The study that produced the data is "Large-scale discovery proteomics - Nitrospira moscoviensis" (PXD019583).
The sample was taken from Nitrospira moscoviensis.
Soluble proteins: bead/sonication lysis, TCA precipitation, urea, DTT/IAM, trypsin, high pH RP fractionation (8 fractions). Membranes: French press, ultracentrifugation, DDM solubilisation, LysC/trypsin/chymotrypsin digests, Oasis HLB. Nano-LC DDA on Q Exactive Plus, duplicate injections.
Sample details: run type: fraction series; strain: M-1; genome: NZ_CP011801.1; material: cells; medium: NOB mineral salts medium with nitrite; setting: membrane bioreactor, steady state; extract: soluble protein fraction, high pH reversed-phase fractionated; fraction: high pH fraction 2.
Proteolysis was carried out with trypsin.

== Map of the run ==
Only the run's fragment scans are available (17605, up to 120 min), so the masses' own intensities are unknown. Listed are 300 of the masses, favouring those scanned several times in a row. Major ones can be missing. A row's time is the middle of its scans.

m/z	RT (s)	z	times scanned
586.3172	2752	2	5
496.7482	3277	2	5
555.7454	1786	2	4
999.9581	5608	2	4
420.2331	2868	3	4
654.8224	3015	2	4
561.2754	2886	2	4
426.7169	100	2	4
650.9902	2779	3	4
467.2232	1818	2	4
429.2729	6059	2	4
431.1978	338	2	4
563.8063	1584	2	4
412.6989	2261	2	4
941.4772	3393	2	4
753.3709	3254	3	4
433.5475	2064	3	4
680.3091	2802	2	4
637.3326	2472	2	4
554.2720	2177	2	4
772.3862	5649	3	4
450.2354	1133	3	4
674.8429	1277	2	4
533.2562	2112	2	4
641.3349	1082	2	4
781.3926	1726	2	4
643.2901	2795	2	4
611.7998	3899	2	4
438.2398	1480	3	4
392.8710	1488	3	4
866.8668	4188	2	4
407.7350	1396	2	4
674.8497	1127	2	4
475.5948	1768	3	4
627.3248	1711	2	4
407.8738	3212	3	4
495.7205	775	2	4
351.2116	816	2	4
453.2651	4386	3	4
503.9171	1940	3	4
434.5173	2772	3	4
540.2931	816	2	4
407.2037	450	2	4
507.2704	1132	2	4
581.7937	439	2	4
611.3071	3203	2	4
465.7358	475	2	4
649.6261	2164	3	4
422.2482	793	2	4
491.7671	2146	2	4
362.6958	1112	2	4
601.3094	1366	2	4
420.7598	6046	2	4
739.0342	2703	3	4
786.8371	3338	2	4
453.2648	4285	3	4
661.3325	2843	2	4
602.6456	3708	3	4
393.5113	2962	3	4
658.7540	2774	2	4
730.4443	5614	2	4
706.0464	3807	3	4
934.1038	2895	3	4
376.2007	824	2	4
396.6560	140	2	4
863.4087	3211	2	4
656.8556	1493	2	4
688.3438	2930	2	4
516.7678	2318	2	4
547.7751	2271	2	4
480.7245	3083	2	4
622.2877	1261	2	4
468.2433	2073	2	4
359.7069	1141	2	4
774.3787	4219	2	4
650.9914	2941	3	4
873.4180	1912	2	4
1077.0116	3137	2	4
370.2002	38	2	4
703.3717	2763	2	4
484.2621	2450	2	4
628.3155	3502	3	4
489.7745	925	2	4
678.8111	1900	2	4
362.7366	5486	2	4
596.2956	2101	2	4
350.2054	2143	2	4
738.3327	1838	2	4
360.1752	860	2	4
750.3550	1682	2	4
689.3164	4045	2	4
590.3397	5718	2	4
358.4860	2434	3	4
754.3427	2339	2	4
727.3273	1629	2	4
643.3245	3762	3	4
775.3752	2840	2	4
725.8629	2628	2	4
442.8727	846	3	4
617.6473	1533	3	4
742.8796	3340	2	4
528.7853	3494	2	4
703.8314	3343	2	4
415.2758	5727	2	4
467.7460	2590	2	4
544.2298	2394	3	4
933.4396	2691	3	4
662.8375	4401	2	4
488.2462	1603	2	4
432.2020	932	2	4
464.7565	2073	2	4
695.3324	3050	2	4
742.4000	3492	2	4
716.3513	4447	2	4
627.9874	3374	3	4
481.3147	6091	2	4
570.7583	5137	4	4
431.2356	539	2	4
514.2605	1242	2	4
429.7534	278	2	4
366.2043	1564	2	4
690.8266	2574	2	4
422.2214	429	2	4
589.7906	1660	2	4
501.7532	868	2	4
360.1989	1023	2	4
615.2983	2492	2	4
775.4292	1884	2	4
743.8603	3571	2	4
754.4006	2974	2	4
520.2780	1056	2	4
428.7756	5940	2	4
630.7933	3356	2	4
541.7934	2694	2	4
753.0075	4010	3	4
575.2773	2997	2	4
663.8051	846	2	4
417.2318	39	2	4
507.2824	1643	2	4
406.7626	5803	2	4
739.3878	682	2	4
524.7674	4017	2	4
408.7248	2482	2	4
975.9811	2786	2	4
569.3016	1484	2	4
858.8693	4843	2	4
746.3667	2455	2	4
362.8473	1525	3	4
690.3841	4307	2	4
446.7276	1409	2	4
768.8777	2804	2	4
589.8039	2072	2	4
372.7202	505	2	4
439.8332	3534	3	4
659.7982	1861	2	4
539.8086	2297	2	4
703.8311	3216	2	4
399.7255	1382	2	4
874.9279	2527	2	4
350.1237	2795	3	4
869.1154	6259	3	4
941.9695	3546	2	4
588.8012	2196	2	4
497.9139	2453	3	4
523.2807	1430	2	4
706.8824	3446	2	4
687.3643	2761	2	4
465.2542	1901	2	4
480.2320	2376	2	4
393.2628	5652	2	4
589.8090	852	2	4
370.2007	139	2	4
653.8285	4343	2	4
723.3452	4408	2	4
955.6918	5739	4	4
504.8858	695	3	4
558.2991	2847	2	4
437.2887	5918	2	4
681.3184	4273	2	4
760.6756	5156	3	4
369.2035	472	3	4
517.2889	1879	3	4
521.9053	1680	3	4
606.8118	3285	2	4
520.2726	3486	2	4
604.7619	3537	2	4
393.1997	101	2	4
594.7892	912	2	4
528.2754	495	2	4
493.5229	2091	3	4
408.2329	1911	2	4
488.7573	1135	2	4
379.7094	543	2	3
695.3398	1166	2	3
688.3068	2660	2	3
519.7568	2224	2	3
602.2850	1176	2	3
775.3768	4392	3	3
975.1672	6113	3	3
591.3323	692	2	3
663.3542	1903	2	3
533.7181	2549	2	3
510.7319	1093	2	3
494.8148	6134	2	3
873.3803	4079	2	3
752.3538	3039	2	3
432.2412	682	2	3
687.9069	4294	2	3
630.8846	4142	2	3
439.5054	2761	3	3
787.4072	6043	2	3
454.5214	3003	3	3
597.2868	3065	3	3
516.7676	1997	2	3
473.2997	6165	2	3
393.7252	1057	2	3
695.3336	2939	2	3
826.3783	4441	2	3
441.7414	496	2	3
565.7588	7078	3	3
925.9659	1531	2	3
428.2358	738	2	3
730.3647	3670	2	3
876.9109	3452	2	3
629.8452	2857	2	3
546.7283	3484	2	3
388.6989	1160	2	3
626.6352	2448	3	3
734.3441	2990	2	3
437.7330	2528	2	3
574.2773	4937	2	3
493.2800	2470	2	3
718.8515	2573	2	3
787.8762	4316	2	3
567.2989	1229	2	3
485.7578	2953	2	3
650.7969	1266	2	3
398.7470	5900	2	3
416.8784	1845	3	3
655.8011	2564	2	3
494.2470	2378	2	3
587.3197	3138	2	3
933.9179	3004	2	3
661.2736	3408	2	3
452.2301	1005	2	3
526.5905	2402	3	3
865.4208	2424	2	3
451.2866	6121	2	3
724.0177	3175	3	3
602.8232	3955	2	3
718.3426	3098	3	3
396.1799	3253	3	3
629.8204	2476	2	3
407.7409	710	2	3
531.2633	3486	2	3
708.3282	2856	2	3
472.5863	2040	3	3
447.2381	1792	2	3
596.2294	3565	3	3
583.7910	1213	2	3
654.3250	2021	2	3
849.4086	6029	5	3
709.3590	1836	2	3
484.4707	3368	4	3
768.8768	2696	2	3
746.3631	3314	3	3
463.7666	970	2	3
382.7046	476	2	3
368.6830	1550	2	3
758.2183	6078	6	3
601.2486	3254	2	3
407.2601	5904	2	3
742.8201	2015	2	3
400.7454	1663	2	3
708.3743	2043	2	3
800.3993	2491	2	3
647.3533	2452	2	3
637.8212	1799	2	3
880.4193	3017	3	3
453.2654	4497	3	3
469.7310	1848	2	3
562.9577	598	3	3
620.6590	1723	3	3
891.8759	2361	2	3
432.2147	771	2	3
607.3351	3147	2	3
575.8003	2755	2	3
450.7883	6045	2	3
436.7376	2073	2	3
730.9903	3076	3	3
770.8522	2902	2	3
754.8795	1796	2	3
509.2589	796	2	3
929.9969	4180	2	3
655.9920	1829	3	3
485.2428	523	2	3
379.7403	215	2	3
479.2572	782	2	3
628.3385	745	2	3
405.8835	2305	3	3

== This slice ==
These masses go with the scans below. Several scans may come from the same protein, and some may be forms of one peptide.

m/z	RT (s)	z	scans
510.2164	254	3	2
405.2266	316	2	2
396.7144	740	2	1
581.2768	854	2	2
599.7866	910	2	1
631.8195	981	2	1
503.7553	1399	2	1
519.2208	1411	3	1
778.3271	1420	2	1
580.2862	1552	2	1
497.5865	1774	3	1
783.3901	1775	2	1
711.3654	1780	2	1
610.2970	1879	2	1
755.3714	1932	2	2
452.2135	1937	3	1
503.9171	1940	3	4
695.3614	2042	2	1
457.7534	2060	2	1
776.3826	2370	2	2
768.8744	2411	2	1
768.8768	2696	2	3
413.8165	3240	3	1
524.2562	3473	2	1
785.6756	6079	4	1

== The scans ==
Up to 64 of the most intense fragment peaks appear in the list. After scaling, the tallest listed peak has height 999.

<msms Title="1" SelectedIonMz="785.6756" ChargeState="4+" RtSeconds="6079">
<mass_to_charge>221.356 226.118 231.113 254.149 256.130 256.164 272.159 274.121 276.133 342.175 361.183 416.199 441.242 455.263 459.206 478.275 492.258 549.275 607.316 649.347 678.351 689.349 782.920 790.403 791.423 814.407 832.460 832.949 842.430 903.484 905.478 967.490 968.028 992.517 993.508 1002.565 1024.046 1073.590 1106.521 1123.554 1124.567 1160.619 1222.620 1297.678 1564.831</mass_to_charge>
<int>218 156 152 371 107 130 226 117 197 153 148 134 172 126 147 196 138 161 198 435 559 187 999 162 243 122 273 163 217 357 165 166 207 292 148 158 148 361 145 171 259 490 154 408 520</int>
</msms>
Peptide call: LAAQAVM[+15.9949]VEFQGTIVPAVHSAVLTSQIGER via the M+1 peak
Est. probability: 0.90
From: DHHA1 domain-containing protein (NITMOv2_4288, A0A0K2GI92)
Marked peaks: {"254.149": "int(GTI-18)", "256.164": "b(3)", "272.159": "int(GTI)", "276.133": "int(FQ)", "342.175": "int(AAQA)", "361.183": "y(3)", "455.263": "b(5)", "649.347": "y(12)^2", "689.349": "y(6)", "782.920": "y(15)^2", "790.403": "y(7)", "832.460": "y(16)^2", "903.484": "y(8)", "968.028": "y(19)^2", "1002.565": "y(9)", "1073.590": "y(10)", "1160.619": "y(11)", "1297.678": "y(12)", "1564.831": "y(15)"}

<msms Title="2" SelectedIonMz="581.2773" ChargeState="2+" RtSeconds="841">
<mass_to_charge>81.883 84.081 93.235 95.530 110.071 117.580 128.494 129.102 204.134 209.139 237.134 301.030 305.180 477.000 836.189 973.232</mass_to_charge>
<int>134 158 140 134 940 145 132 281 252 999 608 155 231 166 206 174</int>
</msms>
Peptide call: HVTFDEQTGK
Est. probability: 0.90
From: Uncharacterized protein (NITMOv2_1173, A0A0K2G9R6)
Marked peaks: {"84.081": "imm. K-17", "110.071": "imm. H", "129.102": "y(1)-18", "204.134": "y(2)", "209.139": "a(2)", "237.134": "b(2)", "305.180": "y(3)"}

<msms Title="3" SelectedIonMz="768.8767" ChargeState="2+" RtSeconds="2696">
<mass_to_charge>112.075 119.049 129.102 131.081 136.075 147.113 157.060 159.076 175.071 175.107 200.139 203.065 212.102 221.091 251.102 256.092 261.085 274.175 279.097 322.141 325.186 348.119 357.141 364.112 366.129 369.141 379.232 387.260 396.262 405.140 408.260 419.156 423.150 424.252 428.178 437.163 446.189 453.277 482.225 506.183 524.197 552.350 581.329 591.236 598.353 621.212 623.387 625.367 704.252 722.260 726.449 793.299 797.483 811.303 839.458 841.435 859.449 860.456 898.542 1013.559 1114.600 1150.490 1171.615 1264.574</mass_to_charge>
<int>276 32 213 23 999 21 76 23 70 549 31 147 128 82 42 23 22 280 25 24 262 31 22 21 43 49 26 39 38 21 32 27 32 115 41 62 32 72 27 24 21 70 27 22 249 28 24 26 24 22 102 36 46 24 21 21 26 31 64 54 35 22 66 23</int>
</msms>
Peptide call: unknown

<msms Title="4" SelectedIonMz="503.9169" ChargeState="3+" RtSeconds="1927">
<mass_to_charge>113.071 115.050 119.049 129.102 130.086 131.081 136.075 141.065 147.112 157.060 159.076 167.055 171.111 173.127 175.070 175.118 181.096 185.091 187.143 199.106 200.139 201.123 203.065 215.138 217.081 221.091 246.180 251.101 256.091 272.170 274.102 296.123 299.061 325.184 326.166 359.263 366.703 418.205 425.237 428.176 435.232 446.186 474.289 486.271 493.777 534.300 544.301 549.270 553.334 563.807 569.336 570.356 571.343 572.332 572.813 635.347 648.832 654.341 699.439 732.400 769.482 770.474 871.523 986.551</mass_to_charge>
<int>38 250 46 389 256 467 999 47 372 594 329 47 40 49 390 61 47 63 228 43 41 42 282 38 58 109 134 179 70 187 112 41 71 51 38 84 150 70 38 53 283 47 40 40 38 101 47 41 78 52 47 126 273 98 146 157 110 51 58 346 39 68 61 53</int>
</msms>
Peptide call: SDYGTDTAKPN[+0.9840]LVK
Est. probability: 0.99
From: Uncharacterized protein (NITMOv2_1768, A0A0K2GB67)
Marked peaks: {"129.102": "y(1)-18", "130.086": "y(1)-17", "136.075": "imm. Y", "147.112": "y(1)", "175.070": "a(2)", "203.065": "b(2)", "246.180": "y(2)", "256.091": "int(GTD-18)", "274.102": "int(GTD)", "359.263": "y(3)", "425.237": "int(PN[+0.9840]LV)", "474.289": "y(4)", "493.777": "y(9)^2", "544.301": "y(10)^2", "563.807": "y(11)-18^2", "571.343": "y(5)", "572.813": "y(11)^2", "654.341": "y(12)^2", "699.439": "y(6)", "770.474": "y(7)", "871.523": "y(8)", "986.551": "y(9)"}

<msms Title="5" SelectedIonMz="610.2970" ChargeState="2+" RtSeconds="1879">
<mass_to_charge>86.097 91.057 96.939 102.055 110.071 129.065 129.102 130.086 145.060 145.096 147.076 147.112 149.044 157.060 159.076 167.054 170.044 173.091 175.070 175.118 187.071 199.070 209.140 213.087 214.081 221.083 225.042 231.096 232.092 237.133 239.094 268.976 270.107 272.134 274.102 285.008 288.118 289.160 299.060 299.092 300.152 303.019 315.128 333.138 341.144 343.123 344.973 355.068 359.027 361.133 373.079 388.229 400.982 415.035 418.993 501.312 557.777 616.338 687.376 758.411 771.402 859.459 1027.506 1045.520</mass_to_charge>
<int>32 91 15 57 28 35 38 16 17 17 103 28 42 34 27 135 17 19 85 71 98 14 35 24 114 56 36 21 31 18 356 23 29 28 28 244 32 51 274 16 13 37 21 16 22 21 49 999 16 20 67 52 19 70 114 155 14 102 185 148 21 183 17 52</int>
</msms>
Peptide call: SSGETAADLVNR
Est. probability: 0.99
From: Ribosomal RNA small subunit methyltransferase H (mraW, A0A0K2G7Z3)
Marked peaks: {"86.097": "imm. L/I", "102.055": "imm. E", "147.076": "a(2)", "157.060": "b(2)-18", "175.070": "b(2)", "175.118": "y(1)", "214.081": "b(3)-18", "232.092": "b(3)", "270.107": "int(GET-18)", "272.134": "y(2)-17", "274.102": "int(SGE)", "288.118": "int(GET)", "289.160": "y(2)", "300.152": "int(ADL)", "333.138": "a(4)", "343.123": "b(4)-18", "361.133": "b(4)", "388.229": "y(3)", "501.312": "y(4)", "557.777": "y(11)-18^2", "616.338": "y(5)", "687.376": "y(6)", "758.411": "y(7)", "859.459": "y(8)", "1027.506": "y(10)-18", "1045.520": "y(10)"}

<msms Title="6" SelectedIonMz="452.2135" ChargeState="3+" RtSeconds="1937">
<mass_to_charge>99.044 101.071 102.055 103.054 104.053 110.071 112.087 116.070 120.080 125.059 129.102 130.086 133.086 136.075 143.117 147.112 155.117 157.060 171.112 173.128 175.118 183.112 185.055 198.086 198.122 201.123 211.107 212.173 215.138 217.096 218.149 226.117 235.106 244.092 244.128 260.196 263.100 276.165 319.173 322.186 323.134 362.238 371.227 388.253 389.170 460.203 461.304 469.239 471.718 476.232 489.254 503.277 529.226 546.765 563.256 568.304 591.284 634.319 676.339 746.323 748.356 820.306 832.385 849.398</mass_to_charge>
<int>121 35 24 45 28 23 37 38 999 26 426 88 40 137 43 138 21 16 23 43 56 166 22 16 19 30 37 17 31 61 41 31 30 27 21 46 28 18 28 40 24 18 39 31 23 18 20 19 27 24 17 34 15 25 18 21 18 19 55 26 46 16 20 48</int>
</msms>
Peptide call: FDDKTNMDQLK
Est. probability: 0.99
From: Uncharacterized protein (NITMOv2_1768, A0A0K2GB67)
Marked peaks: {"101.071": "imm. Q", "104.053": "imm. M", "120.080": "imm. F", "129.102": "y(1)-18", "130.086": "y(1)-17", "147.112": "y(1)", "235.106": "a(2)", "244.092": "int(DQ)", "244.128": "int(DK)", "260.196": "y(2)", "263.100": "b(2)", "371.227": "y(3)-17", "388.253": "y(3)", "460.203": "int(DDKT)", "489.254": "y(8)^2", "503.277": "y(4)", "546.765": "y(9)^2", "634.319": "y(5)", "748.356": "y(6)", "832.385": "y(7)-17", "849.398": "y(7)"}

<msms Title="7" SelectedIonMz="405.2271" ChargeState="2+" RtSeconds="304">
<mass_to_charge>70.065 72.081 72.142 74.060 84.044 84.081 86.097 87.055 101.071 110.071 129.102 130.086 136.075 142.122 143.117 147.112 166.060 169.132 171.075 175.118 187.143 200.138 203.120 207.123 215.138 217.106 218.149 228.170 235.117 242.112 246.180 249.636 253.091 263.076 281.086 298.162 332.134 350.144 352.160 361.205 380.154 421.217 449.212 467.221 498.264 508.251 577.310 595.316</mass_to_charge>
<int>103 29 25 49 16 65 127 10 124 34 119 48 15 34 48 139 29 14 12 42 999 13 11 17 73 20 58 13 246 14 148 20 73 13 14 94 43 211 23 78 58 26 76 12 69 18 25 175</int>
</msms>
Peptide call: TLPHDVK
Est. probability: 0.99
From: Uncharacterized protein (NITMOv2_1173, A0A0K2G9R6)
Marked peaks: {"70.065": "imm. P", "72.081": "imm. V", "74.060": "a(1)", "84.081": "imm. K-17", "86.097": "imm. L/I", "110.071": "imm. H", "129.102": "y(1)-18", "130.086": "y(1)-17", "147.112": "y(1)", "187.143": "a(2)", "207.123": "int(PH-28)", "215.138": "b(2)", "228.170": "y(2)-18", "235.117": "int(PH)", "246.180": "y(2)", "249.636": "y(4)^2", "253.091": "int(HD)", "298.162": "y(5)^2", "350.144": "int(PHD)", "352.160": "int(HDV)", "361.205": "y(3)", "449.212": "int(PHDV)", "498.264": "y(4)", "577.310": "y(5)-18", "595.316": "y(5)"}

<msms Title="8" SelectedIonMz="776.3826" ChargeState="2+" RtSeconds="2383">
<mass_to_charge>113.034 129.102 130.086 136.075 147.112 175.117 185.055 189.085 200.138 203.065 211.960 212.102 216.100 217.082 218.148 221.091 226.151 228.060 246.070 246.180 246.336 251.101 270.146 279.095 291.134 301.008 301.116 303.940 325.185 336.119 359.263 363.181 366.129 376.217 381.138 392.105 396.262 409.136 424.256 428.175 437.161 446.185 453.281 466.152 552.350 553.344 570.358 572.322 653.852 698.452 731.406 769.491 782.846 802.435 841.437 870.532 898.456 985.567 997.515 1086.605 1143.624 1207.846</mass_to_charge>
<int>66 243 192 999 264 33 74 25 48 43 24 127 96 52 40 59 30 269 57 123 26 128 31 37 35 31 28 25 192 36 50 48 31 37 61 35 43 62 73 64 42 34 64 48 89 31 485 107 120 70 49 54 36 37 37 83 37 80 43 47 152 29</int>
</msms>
Compared with scan 4, this peptide measures about 42.02 Da heavier. The peaks in common include scan 4's y(1), y(2) and y(3).
Peptide call: [+43.0058]-SDYGTDTAKPNLVK
Est. probability: 0.90
From: Uncharacterized protein (NITMOv2_1768, A0A0K2GB67)
Marked peaks: {"129.102": "y(1)-18", "130.086": "y(1)-17", "136.075": "imm. Y", "147.112": "y(1)", "189.085": "int(TD-28)", "200.138": "int(AK)", "212.102": "int(PN)", "217.082": "int(TD)", "221.091": "int(YG)", "228.060": "b(2)-18", "246.070": "b(2)", "246.180": "y(2)", "251.101": "int(DY-28)", "279.095": "int(DY)", "325.185": "int(PNL)", "336.119": "int(DYG)", "359.263": "y(3)", "381.138": "a(3)", "409.136": "b(3)", "424.256": "int(PNLV)", "437.161": "int(DYGT)", "453.281": "int(KPNL)", "466.152": "b(4)", "570.358": "y(5)", "572.322": "y(11)^2", "653.852": "y(12)^2", "698.452": "y(6)", "769.491": "y(7)", "870.532": "y(8)", "985.567": "y(9)", "1086.605": "y(10)", "1143.624": "y(11)"}

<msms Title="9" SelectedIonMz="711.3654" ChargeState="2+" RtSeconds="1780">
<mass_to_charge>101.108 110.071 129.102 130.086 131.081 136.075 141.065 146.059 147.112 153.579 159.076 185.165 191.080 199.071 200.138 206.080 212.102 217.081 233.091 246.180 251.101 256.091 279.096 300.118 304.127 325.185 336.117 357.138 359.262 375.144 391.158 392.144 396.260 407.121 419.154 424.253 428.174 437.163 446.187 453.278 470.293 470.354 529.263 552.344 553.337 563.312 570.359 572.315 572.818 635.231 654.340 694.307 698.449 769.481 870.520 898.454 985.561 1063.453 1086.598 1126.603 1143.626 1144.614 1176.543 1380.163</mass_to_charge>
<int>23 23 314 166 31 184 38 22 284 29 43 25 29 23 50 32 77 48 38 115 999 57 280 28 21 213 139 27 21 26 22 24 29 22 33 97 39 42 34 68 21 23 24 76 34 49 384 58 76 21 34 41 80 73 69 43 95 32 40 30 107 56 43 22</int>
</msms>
Relative to scan 4, this peptide measures about 88.01 Da lighter. Shared peaks include that scan's y(1), y(2) and y(3).
Peptide call: DYGTDTAKPNLVK
Est. probability: 0.99
From: Uncharacterized protein (NITMOv2_1768, A0A0K2GB67)
Marked peaks: {"101.108": "imm. K", "129.102": "y(1)-18", "130.086": "y(1)-17", "131.081": "int(GT-28)", "136.075": "imm. Y", "141.065": "int(GT-18)", "147.112": "y(1)", "159.076": "int(GT)", "199.071": "int(TD-18)", "200.138": "int(AK)", "212.102": "int(PN)", "217.081": "int(TD)", "246.180": "y(2)", "251.101": "a(2)", "279.096": "b(2)", "325.185": "int(PNL)", "336.117": "b(3)", "359.262": "y(3)", "419.154": "b(4)-18", "424.253": "int(PNLV)", "437.163": "b(4)", "453.278": "int(KPNL)", "553.337": "y(5)-17", "563.312": "y(11)-18^2", "570.359": "y(5)", "572.315": "y(11)^2", "572.818": "y(11)^2 isotope", "635.231": "b(6)-18", "698.449": "y(6)", "769.481": "y(7)", "870.520": "y(8)", "985.561": "y(9)", "1063.453": "b(10)", "1086.598": "y(10)", "1126.603": "y(11)-17", "1143.626": "y(11)", "1176.543": "b(11)"}

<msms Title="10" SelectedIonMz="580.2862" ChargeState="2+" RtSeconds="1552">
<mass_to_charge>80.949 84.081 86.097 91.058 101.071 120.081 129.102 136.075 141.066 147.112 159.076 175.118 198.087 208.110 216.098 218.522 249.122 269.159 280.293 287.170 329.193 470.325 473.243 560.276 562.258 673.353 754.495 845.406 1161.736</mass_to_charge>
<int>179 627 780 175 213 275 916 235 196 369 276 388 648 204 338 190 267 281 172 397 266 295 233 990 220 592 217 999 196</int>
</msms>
Peptide call: GTGVGDISGSPGR
Est. probability: 0.99
From: Uncharacterized protein (NITMOv2_1768, A0A0K2GB67)
Marked peaks: {"86.097": "imm. L/I", "141.066": "b(2)-18", "159.076": "b(2)", "175.118": "y(1)", "198.087": "b(3)-18", "216.098": "b(3)", "329.193": "y(3)", "473.243": "y(5)", "560.276": "y(6)", "673.353": "y(7)", "845.406": "y(9)"}

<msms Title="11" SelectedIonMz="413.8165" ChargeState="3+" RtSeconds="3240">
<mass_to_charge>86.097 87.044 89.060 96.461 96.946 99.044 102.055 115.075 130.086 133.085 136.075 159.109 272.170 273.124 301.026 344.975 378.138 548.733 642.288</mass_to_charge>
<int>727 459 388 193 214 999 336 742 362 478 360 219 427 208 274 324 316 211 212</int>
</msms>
Peptide call: no reliable match

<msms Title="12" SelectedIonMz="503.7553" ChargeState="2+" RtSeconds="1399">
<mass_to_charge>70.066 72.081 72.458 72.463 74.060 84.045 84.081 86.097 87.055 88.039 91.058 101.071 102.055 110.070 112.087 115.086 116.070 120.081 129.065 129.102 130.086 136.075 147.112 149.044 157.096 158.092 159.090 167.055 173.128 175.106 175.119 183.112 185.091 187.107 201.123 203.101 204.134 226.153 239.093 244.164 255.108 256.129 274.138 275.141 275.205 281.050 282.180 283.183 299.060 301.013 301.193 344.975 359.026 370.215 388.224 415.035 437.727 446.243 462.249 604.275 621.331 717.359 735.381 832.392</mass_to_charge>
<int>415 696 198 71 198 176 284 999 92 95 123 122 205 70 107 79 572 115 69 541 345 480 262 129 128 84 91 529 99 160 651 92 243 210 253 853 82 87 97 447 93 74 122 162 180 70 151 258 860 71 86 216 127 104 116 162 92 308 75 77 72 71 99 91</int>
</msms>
Peptide call: DRNAFLDR
Est. probability: 0.90
From: Uncharacterized protein (NITMOv2_1768, A0A0K2GB67)
Marked peaks: {"86.097": "imm. L/I", "87.055": "imm. N", "88.039": "a(1)", "112.087": "imm. R-17", "120.081": "imm. F", "158.092": "y(1)-17", "175.119": "y(1)", "255.108": "b(2)-17", "437.727": "y(7)-17^2", "446.243": "y(7)^2", "604.275": "b(5)", "621.331": "y(5)", "717.359": "b(6)", "735.381": "y(6)", "832.392": "b(7)"}

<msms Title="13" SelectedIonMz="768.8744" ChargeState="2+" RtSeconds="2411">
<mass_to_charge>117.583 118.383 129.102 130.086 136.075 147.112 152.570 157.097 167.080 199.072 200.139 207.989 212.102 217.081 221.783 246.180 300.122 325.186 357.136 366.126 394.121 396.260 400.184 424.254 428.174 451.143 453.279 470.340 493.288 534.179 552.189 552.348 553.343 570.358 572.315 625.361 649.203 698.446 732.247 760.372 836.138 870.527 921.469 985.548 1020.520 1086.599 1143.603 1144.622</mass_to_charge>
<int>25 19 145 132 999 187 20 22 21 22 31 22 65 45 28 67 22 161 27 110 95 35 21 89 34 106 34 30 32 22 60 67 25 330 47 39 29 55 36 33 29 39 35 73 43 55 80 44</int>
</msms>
Compared with scan 8, this peptide measures about 15.02 Da lighter. Shared peaks include scan 8's y(1), y(2), y(5), y(6), y(8), y(9), y(10) and y(11)^2. Shifted by that mass: that scan's b(3) to 394.121, b(4) to 451.143.
Peptide call: [+27.9949]-SDYGTDTAKPNLVK
Est. probability: 0.85
From: Uncharacterized protein (NITMOv2_1768, A0A0K2GB67)
Marked peaks: {"129.102": "y(1)-18", "130.086": "y(1)-17", "136.075": "imm. Y", "147.112": "y(1)", "199.072": "int(TD-18)", "200.139": "int(AK)", "212.102": "int(PN)", "217.081": "int(TD)", "246.180": "y(2)", "325.186": "int(PNL)", "366.126": "a(3)", "394.121": "b(3)", "424.254": "int(PNLV)", "451.143": "b(4)", "453.279": "int(KPNL)", "493.288": "y(9)^2", "534.179": "b(5)-18", "552.189": "b(5)", "553.343": "y(5)-17", "570.358": "y(5)", "572.315": "y(11)^2", "649.203": "b(6)-18", "698.446": "y(6)", "760.372": "p-17^2", "870.527": "y(8)", "985.548": "y(9)", "1086.599": "y(10)"}

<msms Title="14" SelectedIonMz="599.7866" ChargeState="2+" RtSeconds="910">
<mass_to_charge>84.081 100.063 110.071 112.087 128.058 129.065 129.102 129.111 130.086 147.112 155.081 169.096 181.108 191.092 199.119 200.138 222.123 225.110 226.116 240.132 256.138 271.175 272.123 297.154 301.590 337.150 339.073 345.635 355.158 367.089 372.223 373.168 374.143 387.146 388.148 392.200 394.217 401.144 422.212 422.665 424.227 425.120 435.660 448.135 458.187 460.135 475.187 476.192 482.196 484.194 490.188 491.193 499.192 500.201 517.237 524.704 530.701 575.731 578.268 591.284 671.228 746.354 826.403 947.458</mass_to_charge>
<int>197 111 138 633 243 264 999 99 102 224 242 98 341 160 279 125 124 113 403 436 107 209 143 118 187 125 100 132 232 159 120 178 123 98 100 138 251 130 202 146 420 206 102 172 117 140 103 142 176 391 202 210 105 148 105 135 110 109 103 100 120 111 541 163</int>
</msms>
Peptide call: EKDPGYQAYK
Est. probability: 0.60
From: Uncharacterized protein (NITMOv2_1173, A0A0K2G9R6), if the peptide is right
Marked peaks: {"84.081": "imm. K-17", "129.102": "y(1)-18", "130.086": "y(1)-17", "147.112": "y(1)", "240.132": "b(2)-18", "337.150": "b(6)-17^2", "355.158": "b(3)-18", "373.168": "b(3)", "591.284": "p-17^2", "826.403": "y(7)"}

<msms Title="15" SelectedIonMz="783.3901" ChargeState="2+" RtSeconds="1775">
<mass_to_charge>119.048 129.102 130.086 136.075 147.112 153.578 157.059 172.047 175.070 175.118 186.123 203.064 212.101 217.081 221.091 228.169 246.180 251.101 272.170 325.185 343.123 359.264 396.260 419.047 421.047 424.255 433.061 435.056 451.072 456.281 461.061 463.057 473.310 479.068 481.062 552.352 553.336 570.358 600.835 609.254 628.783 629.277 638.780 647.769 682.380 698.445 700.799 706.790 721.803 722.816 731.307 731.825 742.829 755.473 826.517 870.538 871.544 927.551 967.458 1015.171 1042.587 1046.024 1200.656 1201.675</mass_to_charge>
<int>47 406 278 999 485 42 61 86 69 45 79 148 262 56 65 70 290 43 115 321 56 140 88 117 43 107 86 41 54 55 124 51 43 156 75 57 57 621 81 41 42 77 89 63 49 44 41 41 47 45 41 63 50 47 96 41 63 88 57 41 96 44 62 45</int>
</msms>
Against scan 8, the neutral mass is about 14.01 Da heavier. The peaks in common include that scan's y(1), y(2), y(3) and y(5).
Peptide call: SDYGTDTAK[+57.0215]PNLVK
Est. probability: 0.70
From: Uncharacterized protein (NITMOv2_1768, A0A0K2GB67), if the peptide is right
Marked peaks: {"129.102": "y(1)-18", "130.086": "y(1)-17", "136.075": "imm. Y", "147.112": "y(1)", "175.070": "a(2)", "203.064": "b(2)", "212.101": "int(PN)", "217.081": "int(TD)", "221.091": "int(YG)", "228.169": "y(2)-18", "246.180": "y(2)", "325.185": "int(PNL)", "359.264": "y(3)", "424.255": "int(PNLV)", "456.281": "y(4)-17", "473.310": "y(4)", "553.336": "y(5)-17", "570.358": "y(5)", "600.835": "y(11)^2", "755.473": "y(6)", "826.517": "y(7)", "927.551": "y(8)", "1042.587": "y(9)", "1200.656": "y(11)"}

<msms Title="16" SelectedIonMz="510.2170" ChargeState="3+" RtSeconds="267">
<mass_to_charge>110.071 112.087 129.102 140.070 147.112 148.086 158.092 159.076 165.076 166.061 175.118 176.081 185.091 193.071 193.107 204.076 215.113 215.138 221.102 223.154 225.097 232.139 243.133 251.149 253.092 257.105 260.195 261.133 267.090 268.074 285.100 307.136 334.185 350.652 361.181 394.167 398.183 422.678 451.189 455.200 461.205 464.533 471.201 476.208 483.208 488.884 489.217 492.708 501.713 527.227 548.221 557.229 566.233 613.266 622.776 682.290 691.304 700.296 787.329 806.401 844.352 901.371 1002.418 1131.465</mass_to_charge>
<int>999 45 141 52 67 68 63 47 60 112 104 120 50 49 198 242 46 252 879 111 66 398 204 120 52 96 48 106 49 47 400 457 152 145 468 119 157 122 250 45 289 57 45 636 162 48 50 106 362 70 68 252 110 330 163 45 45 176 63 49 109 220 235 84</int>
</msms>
Peptide call: M[+15.9949]HLETGGSSHDEGR
Est. probability: 0.99
From: Uncharacterized protein (NITMOv2_1768, A0A0K2GB67)
Marked peaks: {"110.071": "imm. H", "112.087": "imm. R-17", "158.092": "y(1)-17", "159.076": "int(TG)", "175.118": "y(1)", "215.113": "y(2)-17", "215.138": "int(LE-28)", "221.102": "b(2)-64", "223.154": "int(HL-28)", "225.097": "int(SH)", "232.139": "y(2)", "243.133": "int(LE)", "251.149": "int(HL)", "253.092": "int(HD)", "257.105": "a(2)", "267.090": "b(2)-18", "285.100": "b(2)", "307.136": "y(5)^2", "334.185": "b(3)-64", "350.652": "y(6)^2", "361.181": "y(3)", "394.167": "y(7)^2", "398.183": "b(3)", "422.678": "y(8)^2", "451.189": "y(9)^2", "461.205": "y(13)^3", "476.208": "y(4)", "488.884": "p-64^3", "489.217": "p-64^3 isotope", "492.708": "y(10)-18^2", "501.713": "y(10)^2", "527.227": "b(4)", "557.229": "y(11)-18^2", "566.233": "y(11)^2", "613.266": "y(5)", "622.776": "y(12)^2", "682.290": "y(6)-18", "691.304": "y(13)^2", "700.296": "y(6)", "787.329": "y(7)", "844.352": "y(8)", "901.371": "y(9)", "1002.418": "y(10)", "1131.465": "y(11)"}

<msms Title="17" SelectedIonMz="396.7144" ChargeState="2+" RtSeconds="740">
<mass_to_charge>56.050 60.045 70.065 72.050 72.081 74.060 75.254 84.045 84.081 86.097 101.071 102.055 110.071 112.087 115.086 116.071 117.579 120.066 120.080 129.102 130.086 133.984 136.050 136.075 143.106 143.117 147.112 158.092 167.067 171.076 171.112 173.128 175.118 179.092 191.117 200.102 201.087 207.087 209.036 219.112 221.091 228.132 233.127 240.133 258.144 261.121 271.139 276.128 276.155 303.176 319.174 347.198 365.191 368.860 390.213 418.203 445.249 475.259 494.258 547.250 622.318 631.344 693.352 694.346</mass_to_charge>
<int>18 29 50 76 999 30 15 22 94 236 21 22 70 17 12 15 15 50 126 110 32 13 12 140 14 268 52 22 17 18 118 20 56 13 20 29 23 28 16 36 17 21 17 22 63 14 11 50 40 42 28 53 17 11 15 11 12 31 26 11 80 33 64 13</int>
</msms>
Peptide call: VAGAFAEK
Est. probability: 0.99
From: Putative Helicase (NITMOv2_3343, A0A0K2GFK9)
Marked peaks: {"72.081": "imm. V", "84.045": "imm. E-18", "84.081": "imm. K-17", "102.055": "imm. E", "120.080": "imm. F", "129.102": "y(1)-18", "130.086": "y(1)-17", "143.117": "a(2)", "147.112": "y(1)", "171.112": "b(2)", "191.117": "int(AF-28)", "200.102": "int(AGA)", "201.087": "int(AE)", "219.112": "int(AF)", "228.132": "b(3)", "258.144": "y(2)-18", "276.155": "y(2)", "347.198": "y(3)", "494.258": "y(4)", "622.318": "y(6)", "693.352": "y(7)"}

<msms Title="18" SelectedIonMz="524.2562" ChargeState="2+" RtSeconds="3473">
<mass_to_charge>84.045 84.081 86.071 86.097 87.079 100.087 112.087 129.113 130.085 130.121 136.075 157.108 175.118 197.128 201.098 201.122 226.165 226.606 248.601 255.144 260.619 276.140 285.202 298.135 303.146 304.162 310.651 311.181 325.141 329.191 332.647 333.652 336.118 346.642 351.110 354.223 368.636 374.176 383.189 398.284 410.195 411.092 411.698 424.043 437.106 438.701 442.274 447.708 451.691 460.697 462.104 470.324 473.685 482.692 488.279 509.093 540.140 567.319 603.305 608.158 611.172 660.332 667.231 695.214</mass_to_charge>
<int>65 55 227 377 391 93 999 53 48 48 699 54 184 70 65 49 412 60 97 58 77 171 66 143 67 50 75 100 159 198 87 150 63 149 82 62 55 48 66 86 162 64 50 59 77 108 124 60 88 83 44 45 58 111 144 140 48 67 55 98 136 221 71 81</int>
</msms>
Peptide call: [-17.0265]-QLYGDAIER
Est. probability: 0.99
From: Putative Helicase (NITMOv2_3343, A0A0K2GFK9)
Marked peaks: {"84.045": "a(1)", "86.097": "imm. L/I", "112.087": "imm. R-17", "129.113": "imm. R", "136.075": "imm. Y", "157.108": "y(1)-18", "175.118": "y(1)", "197.128": "a(2)", "304.162": "y(2)", "336.118": "int(YGD)", "488.279": "y(4)", "603.305": "y(5)", "660.332": "y(6)"}

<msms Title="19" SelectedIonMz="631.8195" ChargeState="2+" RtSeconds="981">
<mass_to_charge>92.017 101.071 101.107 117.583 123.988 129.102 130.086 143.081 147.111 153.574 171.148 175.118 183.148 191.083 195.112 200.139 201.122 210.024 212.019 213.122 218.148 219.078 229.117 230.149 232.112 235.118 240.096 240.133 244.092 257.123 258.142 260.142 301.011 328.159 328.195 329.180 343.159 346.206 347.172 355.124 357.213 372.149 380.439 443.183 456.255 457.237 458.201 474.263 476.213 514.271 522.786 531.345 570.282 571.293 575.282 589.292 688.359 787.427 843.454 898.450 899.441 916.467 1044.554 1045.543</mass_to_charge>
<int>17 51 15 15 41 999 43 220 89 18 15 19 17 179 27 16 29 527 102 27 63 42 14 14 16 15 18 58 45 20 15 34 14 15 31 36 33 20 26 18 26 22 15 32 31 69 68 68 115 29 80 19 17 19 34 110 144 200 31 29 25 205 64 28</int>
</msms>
Peptide call: SMKEVVDQQAK
Est. probability: 0.99
From: Uncharacterized protein (NITMOv2_1264, A0A0K2GAR3)
Marked peaks: {"101.071": "imm. Q", "101.107": "imm. K", "129.102": "y(1)-18", "130.086": "y(1)-17", "147.111": "y(1)", "191.083": "a(2)", "200.139": "y(2)-18", "201.122": "y(2)-17", "218.148": "y(2)", "219.078": "b(2)", "328.159": "int(QQA)", "328.195": "y(3)-18", "329.180": "y(3)-17", "343.159": "int(VDQ)", "346.206": "y(3)", "347.172": "b(3)", "357.213": "int(KEV)", "372.149": "int(DQQ)", "443.183": "int(DQQA)", "456.255": "y(4)-18", "457.237": "y(4)-17", "458.201": "b(4)-18", "474.263": "y(4)", "476.213": "b(4)", "514.271": "y(9)-17^2", "522.786": "y(9)^2", "575.282": "b(5)", "589.292": "y(5)", "688.359": "y(6)", "787.427": "y(7)", "898.450": "y(8)-18", "899.441": "y(8)-17", "916.467": "y(8)", "1044.554": "y(9)"}

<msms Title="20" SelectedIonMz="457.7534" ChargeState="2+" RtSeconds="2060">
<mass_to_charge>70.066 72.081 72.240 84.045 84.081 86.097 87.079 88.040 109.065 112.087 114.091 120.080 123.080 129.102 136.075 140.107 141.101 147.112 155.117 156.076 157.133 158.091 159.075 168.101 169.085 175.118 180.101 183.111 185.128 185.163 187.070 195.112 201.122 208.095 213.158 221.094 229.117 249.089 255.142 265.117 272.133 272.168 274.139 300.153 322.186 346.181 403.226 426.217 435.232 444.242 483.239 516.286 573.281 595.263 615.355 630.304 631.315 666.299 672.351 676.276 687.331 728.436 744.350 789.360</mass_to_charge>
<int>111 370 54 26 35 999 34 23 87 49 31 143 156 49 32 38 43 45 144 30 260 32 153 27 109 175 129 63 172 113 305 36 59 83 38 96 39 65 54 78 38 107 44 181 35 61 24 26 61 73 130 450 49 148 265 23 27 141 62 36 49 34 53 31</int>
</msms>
Peptide call: DALVGGLNR
Est. probability: 0.95
From: Putative aminotransferase, PLP-dependent (yfdZ, A0A0K2GIQ6)
Marked peaks: {"72.081": "imm. V", "86.097": "imm. L/I", "88.040": "a(1)", "112.087": "imm. R-17", "157.133": "int(AL-28)", "158.091": "y(1)-17", "159.075": "a(2)", "175.118": "y(1)", "185.128": "int(AL)", "185.163": "int(LV-28)", "187.070": "b(2)", "213.158": "int(LV)", "272.133": "y(2)-17", "300.153": "b(3)", "516.286": "y(5)", "615.355": "y(6)", "728.436": "y(7)"}

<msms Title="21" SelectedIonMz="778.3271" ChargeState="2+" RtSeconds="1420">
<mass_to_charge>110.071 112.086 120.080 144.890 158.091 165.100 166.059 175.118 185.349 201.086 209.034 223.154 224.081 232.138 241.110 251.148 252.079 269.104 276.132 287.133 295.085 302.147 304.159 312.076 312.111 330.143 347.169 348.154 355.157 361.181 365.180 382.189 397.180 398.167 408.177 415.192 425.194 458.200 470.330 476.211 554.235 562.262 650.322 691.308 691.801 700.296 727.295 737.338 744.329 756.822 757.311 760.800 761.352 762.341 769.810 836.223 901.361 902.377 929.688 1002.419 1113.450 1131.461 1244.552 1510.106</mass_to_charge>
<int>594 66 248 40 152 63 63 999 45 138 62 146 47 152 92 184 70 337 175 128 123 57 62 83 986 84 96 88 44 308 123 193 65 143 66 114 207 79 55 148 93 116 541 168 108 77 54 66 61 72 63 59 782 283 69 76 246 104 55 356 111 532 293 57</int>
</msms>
Compared with scan 16, this peptide measures about 27.01 Da heavier. The peaks in common include that scan's y(2), y(3), y(4), y(6), y(9), y(10), y(11) and y(13)^2. Shifted by that mass: scan 16's b(2) to 312.111, b(3) to 425.194, b(4) to 554.235.
Peptide call: [+43.0058]-MHLETGGSSHDEGR
Est. probability: 0.85
From: Uncharacterized protein (NITMOv2_1768, A0A0K2GB67)
Marked peaks: {"110.071": "imm. H", "112.086": "imm. R-17", "158.091": "y(1)-17", "175.118": "y(1)", "223.154": "int(HL-28)", "232.138": "y(2)", "251.148": "int(HL)", "312.111": "b(2)", "361.181": "y(3)", "425.194": "b(3)", "458.200": "y(4)-18", "476.211": "y(4)", "554.235": "b(4)", "691.308": "y(13)^2", "700.296": "y(6)", "769.810": "p-17^2", "901.361": "y(9)", "1002.419": "y(10)", "1113.450": "y(11)-18", "1131.461": "y(11)", "1244.552": "y(12)"}

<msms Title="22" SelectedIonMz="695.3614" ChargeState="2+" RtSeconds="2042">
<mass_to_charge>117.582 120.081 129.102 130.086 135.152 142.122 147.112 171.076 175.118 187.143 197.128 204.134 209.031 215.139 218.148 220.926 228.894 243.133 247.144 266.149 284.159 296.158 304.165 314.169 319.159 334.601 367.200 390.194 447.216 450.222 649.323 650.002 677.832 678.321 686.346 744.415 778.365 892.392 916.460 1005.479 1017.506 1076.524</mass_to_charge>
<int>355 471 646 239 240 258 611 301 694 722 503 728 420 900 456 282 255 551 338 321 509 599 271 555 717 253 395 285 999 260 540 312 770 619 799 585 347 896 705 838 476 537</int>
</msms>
Peptide call: LTSATGDGGVDVVAK
Est. probability: 0.90
From: Putative Helicase (NITMOv2_3343, A0A0K2GFK9)
Marked peaks: {"129.102": "y(1)-18", "130.086": "y(1)-17", "147.112": "y(1)", "187.143": "a(2)", "197.128": "b(2)-18", "215.139": "b(2)", "218.148": "y(2)", "284.159": "b(3)-18", "450.222": "y(10)-17^2", "686.346": "p-18^2", "744.415": "y(8)", "916.460": "y(10)", "1017.506": "y(11)"}
Likely interfering peptide: ELAALNEGSSATAR, charge 2, m/z 695.35; its peaks: y(1) 175.118, b(2) 243.133, b(3) 314.169, y(7) 649.323, y(8) 778.365, y(11) 1076.524

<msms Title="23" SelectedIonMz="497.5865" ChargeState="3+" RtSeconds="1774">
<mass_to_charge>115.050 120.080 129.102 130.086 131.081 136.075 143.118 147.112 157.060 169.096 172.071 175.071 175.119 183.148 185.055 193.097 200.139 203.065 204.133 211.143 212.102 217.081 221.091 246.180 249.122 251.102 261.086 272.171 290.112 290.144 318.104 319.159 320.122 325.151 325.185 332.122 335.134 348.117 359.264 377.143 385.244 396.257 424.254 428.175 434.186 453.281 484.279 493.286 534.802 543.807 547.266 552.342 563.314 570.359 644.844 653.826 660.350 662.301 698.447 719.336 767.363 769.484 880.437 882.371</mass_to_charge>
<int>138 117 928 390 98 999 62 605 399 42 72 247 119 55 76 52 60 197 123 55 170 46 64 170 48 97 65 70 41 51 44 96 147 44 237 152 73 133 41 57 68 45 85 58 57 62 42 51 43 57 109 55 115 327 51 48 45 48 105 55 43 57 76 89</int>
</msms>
Peptide call: no confident match

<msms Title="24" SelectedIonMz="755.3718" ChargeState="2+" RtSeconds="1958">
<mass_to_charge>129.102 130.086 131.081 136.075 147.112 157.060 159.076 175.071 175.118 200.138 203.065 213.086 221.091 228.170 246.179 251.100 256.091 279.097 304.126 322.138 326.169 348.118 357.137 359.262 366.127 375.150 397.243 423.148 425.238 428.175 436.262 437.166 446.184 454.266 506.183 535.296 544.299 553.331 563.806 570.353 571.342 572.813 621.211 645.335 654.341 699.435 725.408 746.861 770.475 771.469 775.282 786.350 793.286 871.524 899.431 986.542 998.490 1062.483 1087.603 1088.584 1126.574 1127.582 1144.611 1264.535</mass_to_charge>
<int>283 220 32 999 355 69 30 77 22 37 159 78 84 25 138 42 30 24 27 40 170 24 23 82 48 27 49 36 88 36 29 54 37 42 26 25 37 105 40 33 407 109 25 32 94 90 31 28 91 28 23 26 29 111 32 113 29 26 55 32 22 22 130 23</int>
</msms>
Same neutral mass as scan 4, in a different charge state. The peaks in common include scan 4's y(5), y(6), y(7), y(8), y(9), y(10)^2, y(11)^2 and y(12)^2.
Peptide call: SDYGTDTAKPN[+0.9840]LVK
Est. probability: 0.98
From: Uncharacterized protein (NITMOv2_1768, A0A0K2GB67)
Marked peaks: {"129.102": "y(1)-18", "130.086": "y(1)-17", "131.081": "int(GT-28)", "136.075": "imm. Y", "147.112": "y(1)", "159.076": "int(GT)", "175.071": "a(2)", "200.138": "int(AK)", "203.065": "b(2)", "213.086": "int(PN[+0.9840])", "221.091": "int(YG)", "228.170": "y(2)-18", "246.179": "y(2)", "251.100": "int(DY-28)", "279.097": "int(DY)", "304.126": "int(YGT-18)", "322.138": "int(YGT)", "326.169": "int(PN[+0.9840]L)", "348.118": "b(3)-18", "359.262": "y(3)", "366.127": "b(3)", "375.150": "int(GTDT)", "423.148": "b(4)", "425.238": "int(PN[+0.9840]LV)", "436.262": "y(8)^2", "437.166": "int(DYGT)", "454.266": "int(KPN[+0.9840]L)", "506.183": "b(5)-18", "535.296": "y(10)-18^2", "544.299": "y(10)^2", "563.806": "y(11)-18^2", "571.342": "y(5)", "572.813": "y(11)^2", "621.211": "b(6)-18", "645.335": "y(12)-18^2", "654.341": "y(12)^2", "699.435": "y(6)", "746.861": "p-17^2", "770.475": "y(7)", "793.286": "b(8)-18", "871.524": "y(8)", "986.542": "y(9)", "1087.603": "y(10)", "1127.582": "y(11)-17", "1144.611": "y(11)"}

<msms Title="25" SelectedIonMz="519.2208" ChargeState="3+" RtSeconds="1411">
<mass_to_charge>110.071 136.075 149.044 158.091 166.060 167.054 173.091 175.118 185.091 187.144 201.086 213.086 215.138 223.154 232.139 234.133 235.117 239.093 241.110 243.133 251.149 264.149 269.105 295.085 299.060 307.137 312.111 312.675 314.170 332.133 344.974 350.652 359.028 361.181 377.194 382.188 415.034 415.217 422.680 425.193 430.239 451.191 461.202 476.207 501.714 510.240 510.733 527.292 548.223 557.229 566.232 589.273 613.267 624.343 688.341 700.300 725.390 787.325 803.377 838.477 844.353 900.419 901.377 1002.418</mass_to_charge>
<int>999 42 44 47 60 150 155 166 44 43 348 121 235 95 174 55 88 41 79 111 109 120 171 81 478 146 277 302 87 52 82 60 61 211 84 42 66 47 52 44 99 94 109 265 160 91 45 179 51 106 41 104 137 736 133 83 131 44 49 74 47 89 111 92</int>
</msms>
Same neutral mass as scan 21, at another charge and at about the same time. Recurring here: scan 21's b(3), y(1), y(2), y(3), y(4), y(6), y(9) and y(10).
Peptide call: [+43.0058]-MHLETGGSSHDEGR
Est. probability: 0.85
From: Uncharacterized protein (NITMOv2_1768, A0A0K2GB67)
Marked peaks: {"110.071": "imm. H", "158.091": "y(1)-17", "175.118": "y(1)", "232.139": "y(2)", "307.137": "y(5)^2", "312.111": "b(2)", "350.652": "y(6)^2", "361.181": "y(3)", "422.680": "y(8)^2", "425.193": "b(3)", "451.191": "y(9)^2", "476.207": "y(4)", "501.714": "y(10)^2", "557.229": "y(11)-18^2", "566.232": "y(11)^2", "613.267": "y(5)", "700.300": "y(6)", "787.325": "y(7)", "844.353": "y(8)", "901.377": "y(9)", "1002.418": "y(10)"}

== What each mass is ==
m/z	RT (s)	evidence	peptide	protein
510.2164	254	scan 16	M[+15.9949]HLETGGSSHDEGR	Uncharacterized protein (A0A0K2GB67)
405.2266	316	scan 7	TLPHDVK	Uncharacterized protein (A0A0K2G9R6)
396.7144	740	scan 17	VAGAFAEK	Putative Helicase (A0A0K2GFK9)
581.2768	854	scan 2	HVTFDEQTGK	Uncharacterized protein (A0A0K2G9R6)
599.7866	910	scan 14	EKDPGYQAYK (uncertain)	Uncharacterized protein (A0A0K2G9R6), if the peptide is right
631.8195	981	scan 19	SMKEVVDQQAK	Uncharacterized protein (A0A0K2GAR3)
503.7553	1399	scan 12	DRNAFLDR	Uncharacterized protein (A0A0K2GB67)
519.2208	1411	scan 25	[+43.0058]-MHLETGGSSHDEGR	Uncharacterized protein (A0A0K2GB67)
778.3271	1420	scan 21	[+43.0058]-MHLETGGSSHDEGR	Uncharacterized protein (A0A0K2GB67)
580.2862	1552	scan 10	GTGVGDISGSPGR	Uncharacterized protein (A0A0K2GB67)
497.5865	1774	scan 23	unlabelled	-
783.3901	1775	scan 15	SDYGTDTAK[+57.0215]PNLVK (uncertain)	Uncharacterized protein (A0A0K2GB67), if the peptide is right
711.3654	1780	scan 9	DYGTDTAKPNLVK	Uncharacterized protein (A0A0K2GB67)
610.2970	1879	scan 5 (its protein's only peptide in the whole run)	SSGETAADLVNR	mraW (rests on one peptide)
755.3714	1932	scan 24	SDYGTDTAKPN[+0.9840]LVK	Uncharacterized protein (A0A0K2GB67)
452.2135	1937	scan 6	FDDKTNMDQLK	Uncharacterized protein (A0A0K2GB67)
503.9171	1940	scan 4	SDYGTDTAKPN[+0.9840]LVK	Uncharacterized protein (A0A0K2GB67)
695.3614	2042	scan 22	LTSATGDGGVDVVAK	Putative Helicase (A0A0K2GFK9)
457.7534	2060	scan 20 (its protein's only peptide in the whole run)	DALVGGLNR	yfdZ (rests on one peptide)
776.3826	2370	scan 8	[+43.0058]-SDYGTDTAKPNLVK	Uncharacterized protein (A0A0K2GB67)
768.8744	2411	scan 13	[+27.9949]-SDYGTDTAKPNLVK	Uncharacterized protein (A0A0K2GB67)
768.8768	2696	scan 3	unlabelled	-
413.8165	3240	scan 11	unlabelled	-
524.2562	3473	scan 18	[-17.0265]-QLYGDAIER	Putative Helicase (A0A0K2GFK9)
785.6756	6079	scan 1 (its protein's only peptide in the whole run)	LAAQAVM[+15.9949]VEFQGTIVPAVHSAVLTSQIGER via the M+1 peak	DHHA1 domain-containing protein (A0A0K2GI92) (rests on one peptide)

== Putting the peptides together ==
- Scans 2 and 7: 2 peptides of Uncharacterized protein (NITMOv2_1173, A0A0K2G9R6). These scans cover residues 115-121 and 355-364 of its 507 residues. Scan 14 may belong here too.
- Scans 4, 6, 8, 9, 10, 12, 13, 16, 21, 24 and 25: 6 peptides of Uncharacterized protein (NITMOv2_1768, A0A0K2GB67). These scans cover residues 38-50, 55-62, 83-96, 109-119 and 232-245 of its 248 residues. Scan 15 may belong here too.
- Scans 17, 18 and 22: 3 peptides of Putative Helicase (NITMOv2_3343, A0A0K2GFK9). These scans cover residues 281-288, 856-864 and 1129-1143 of its 1244 residues.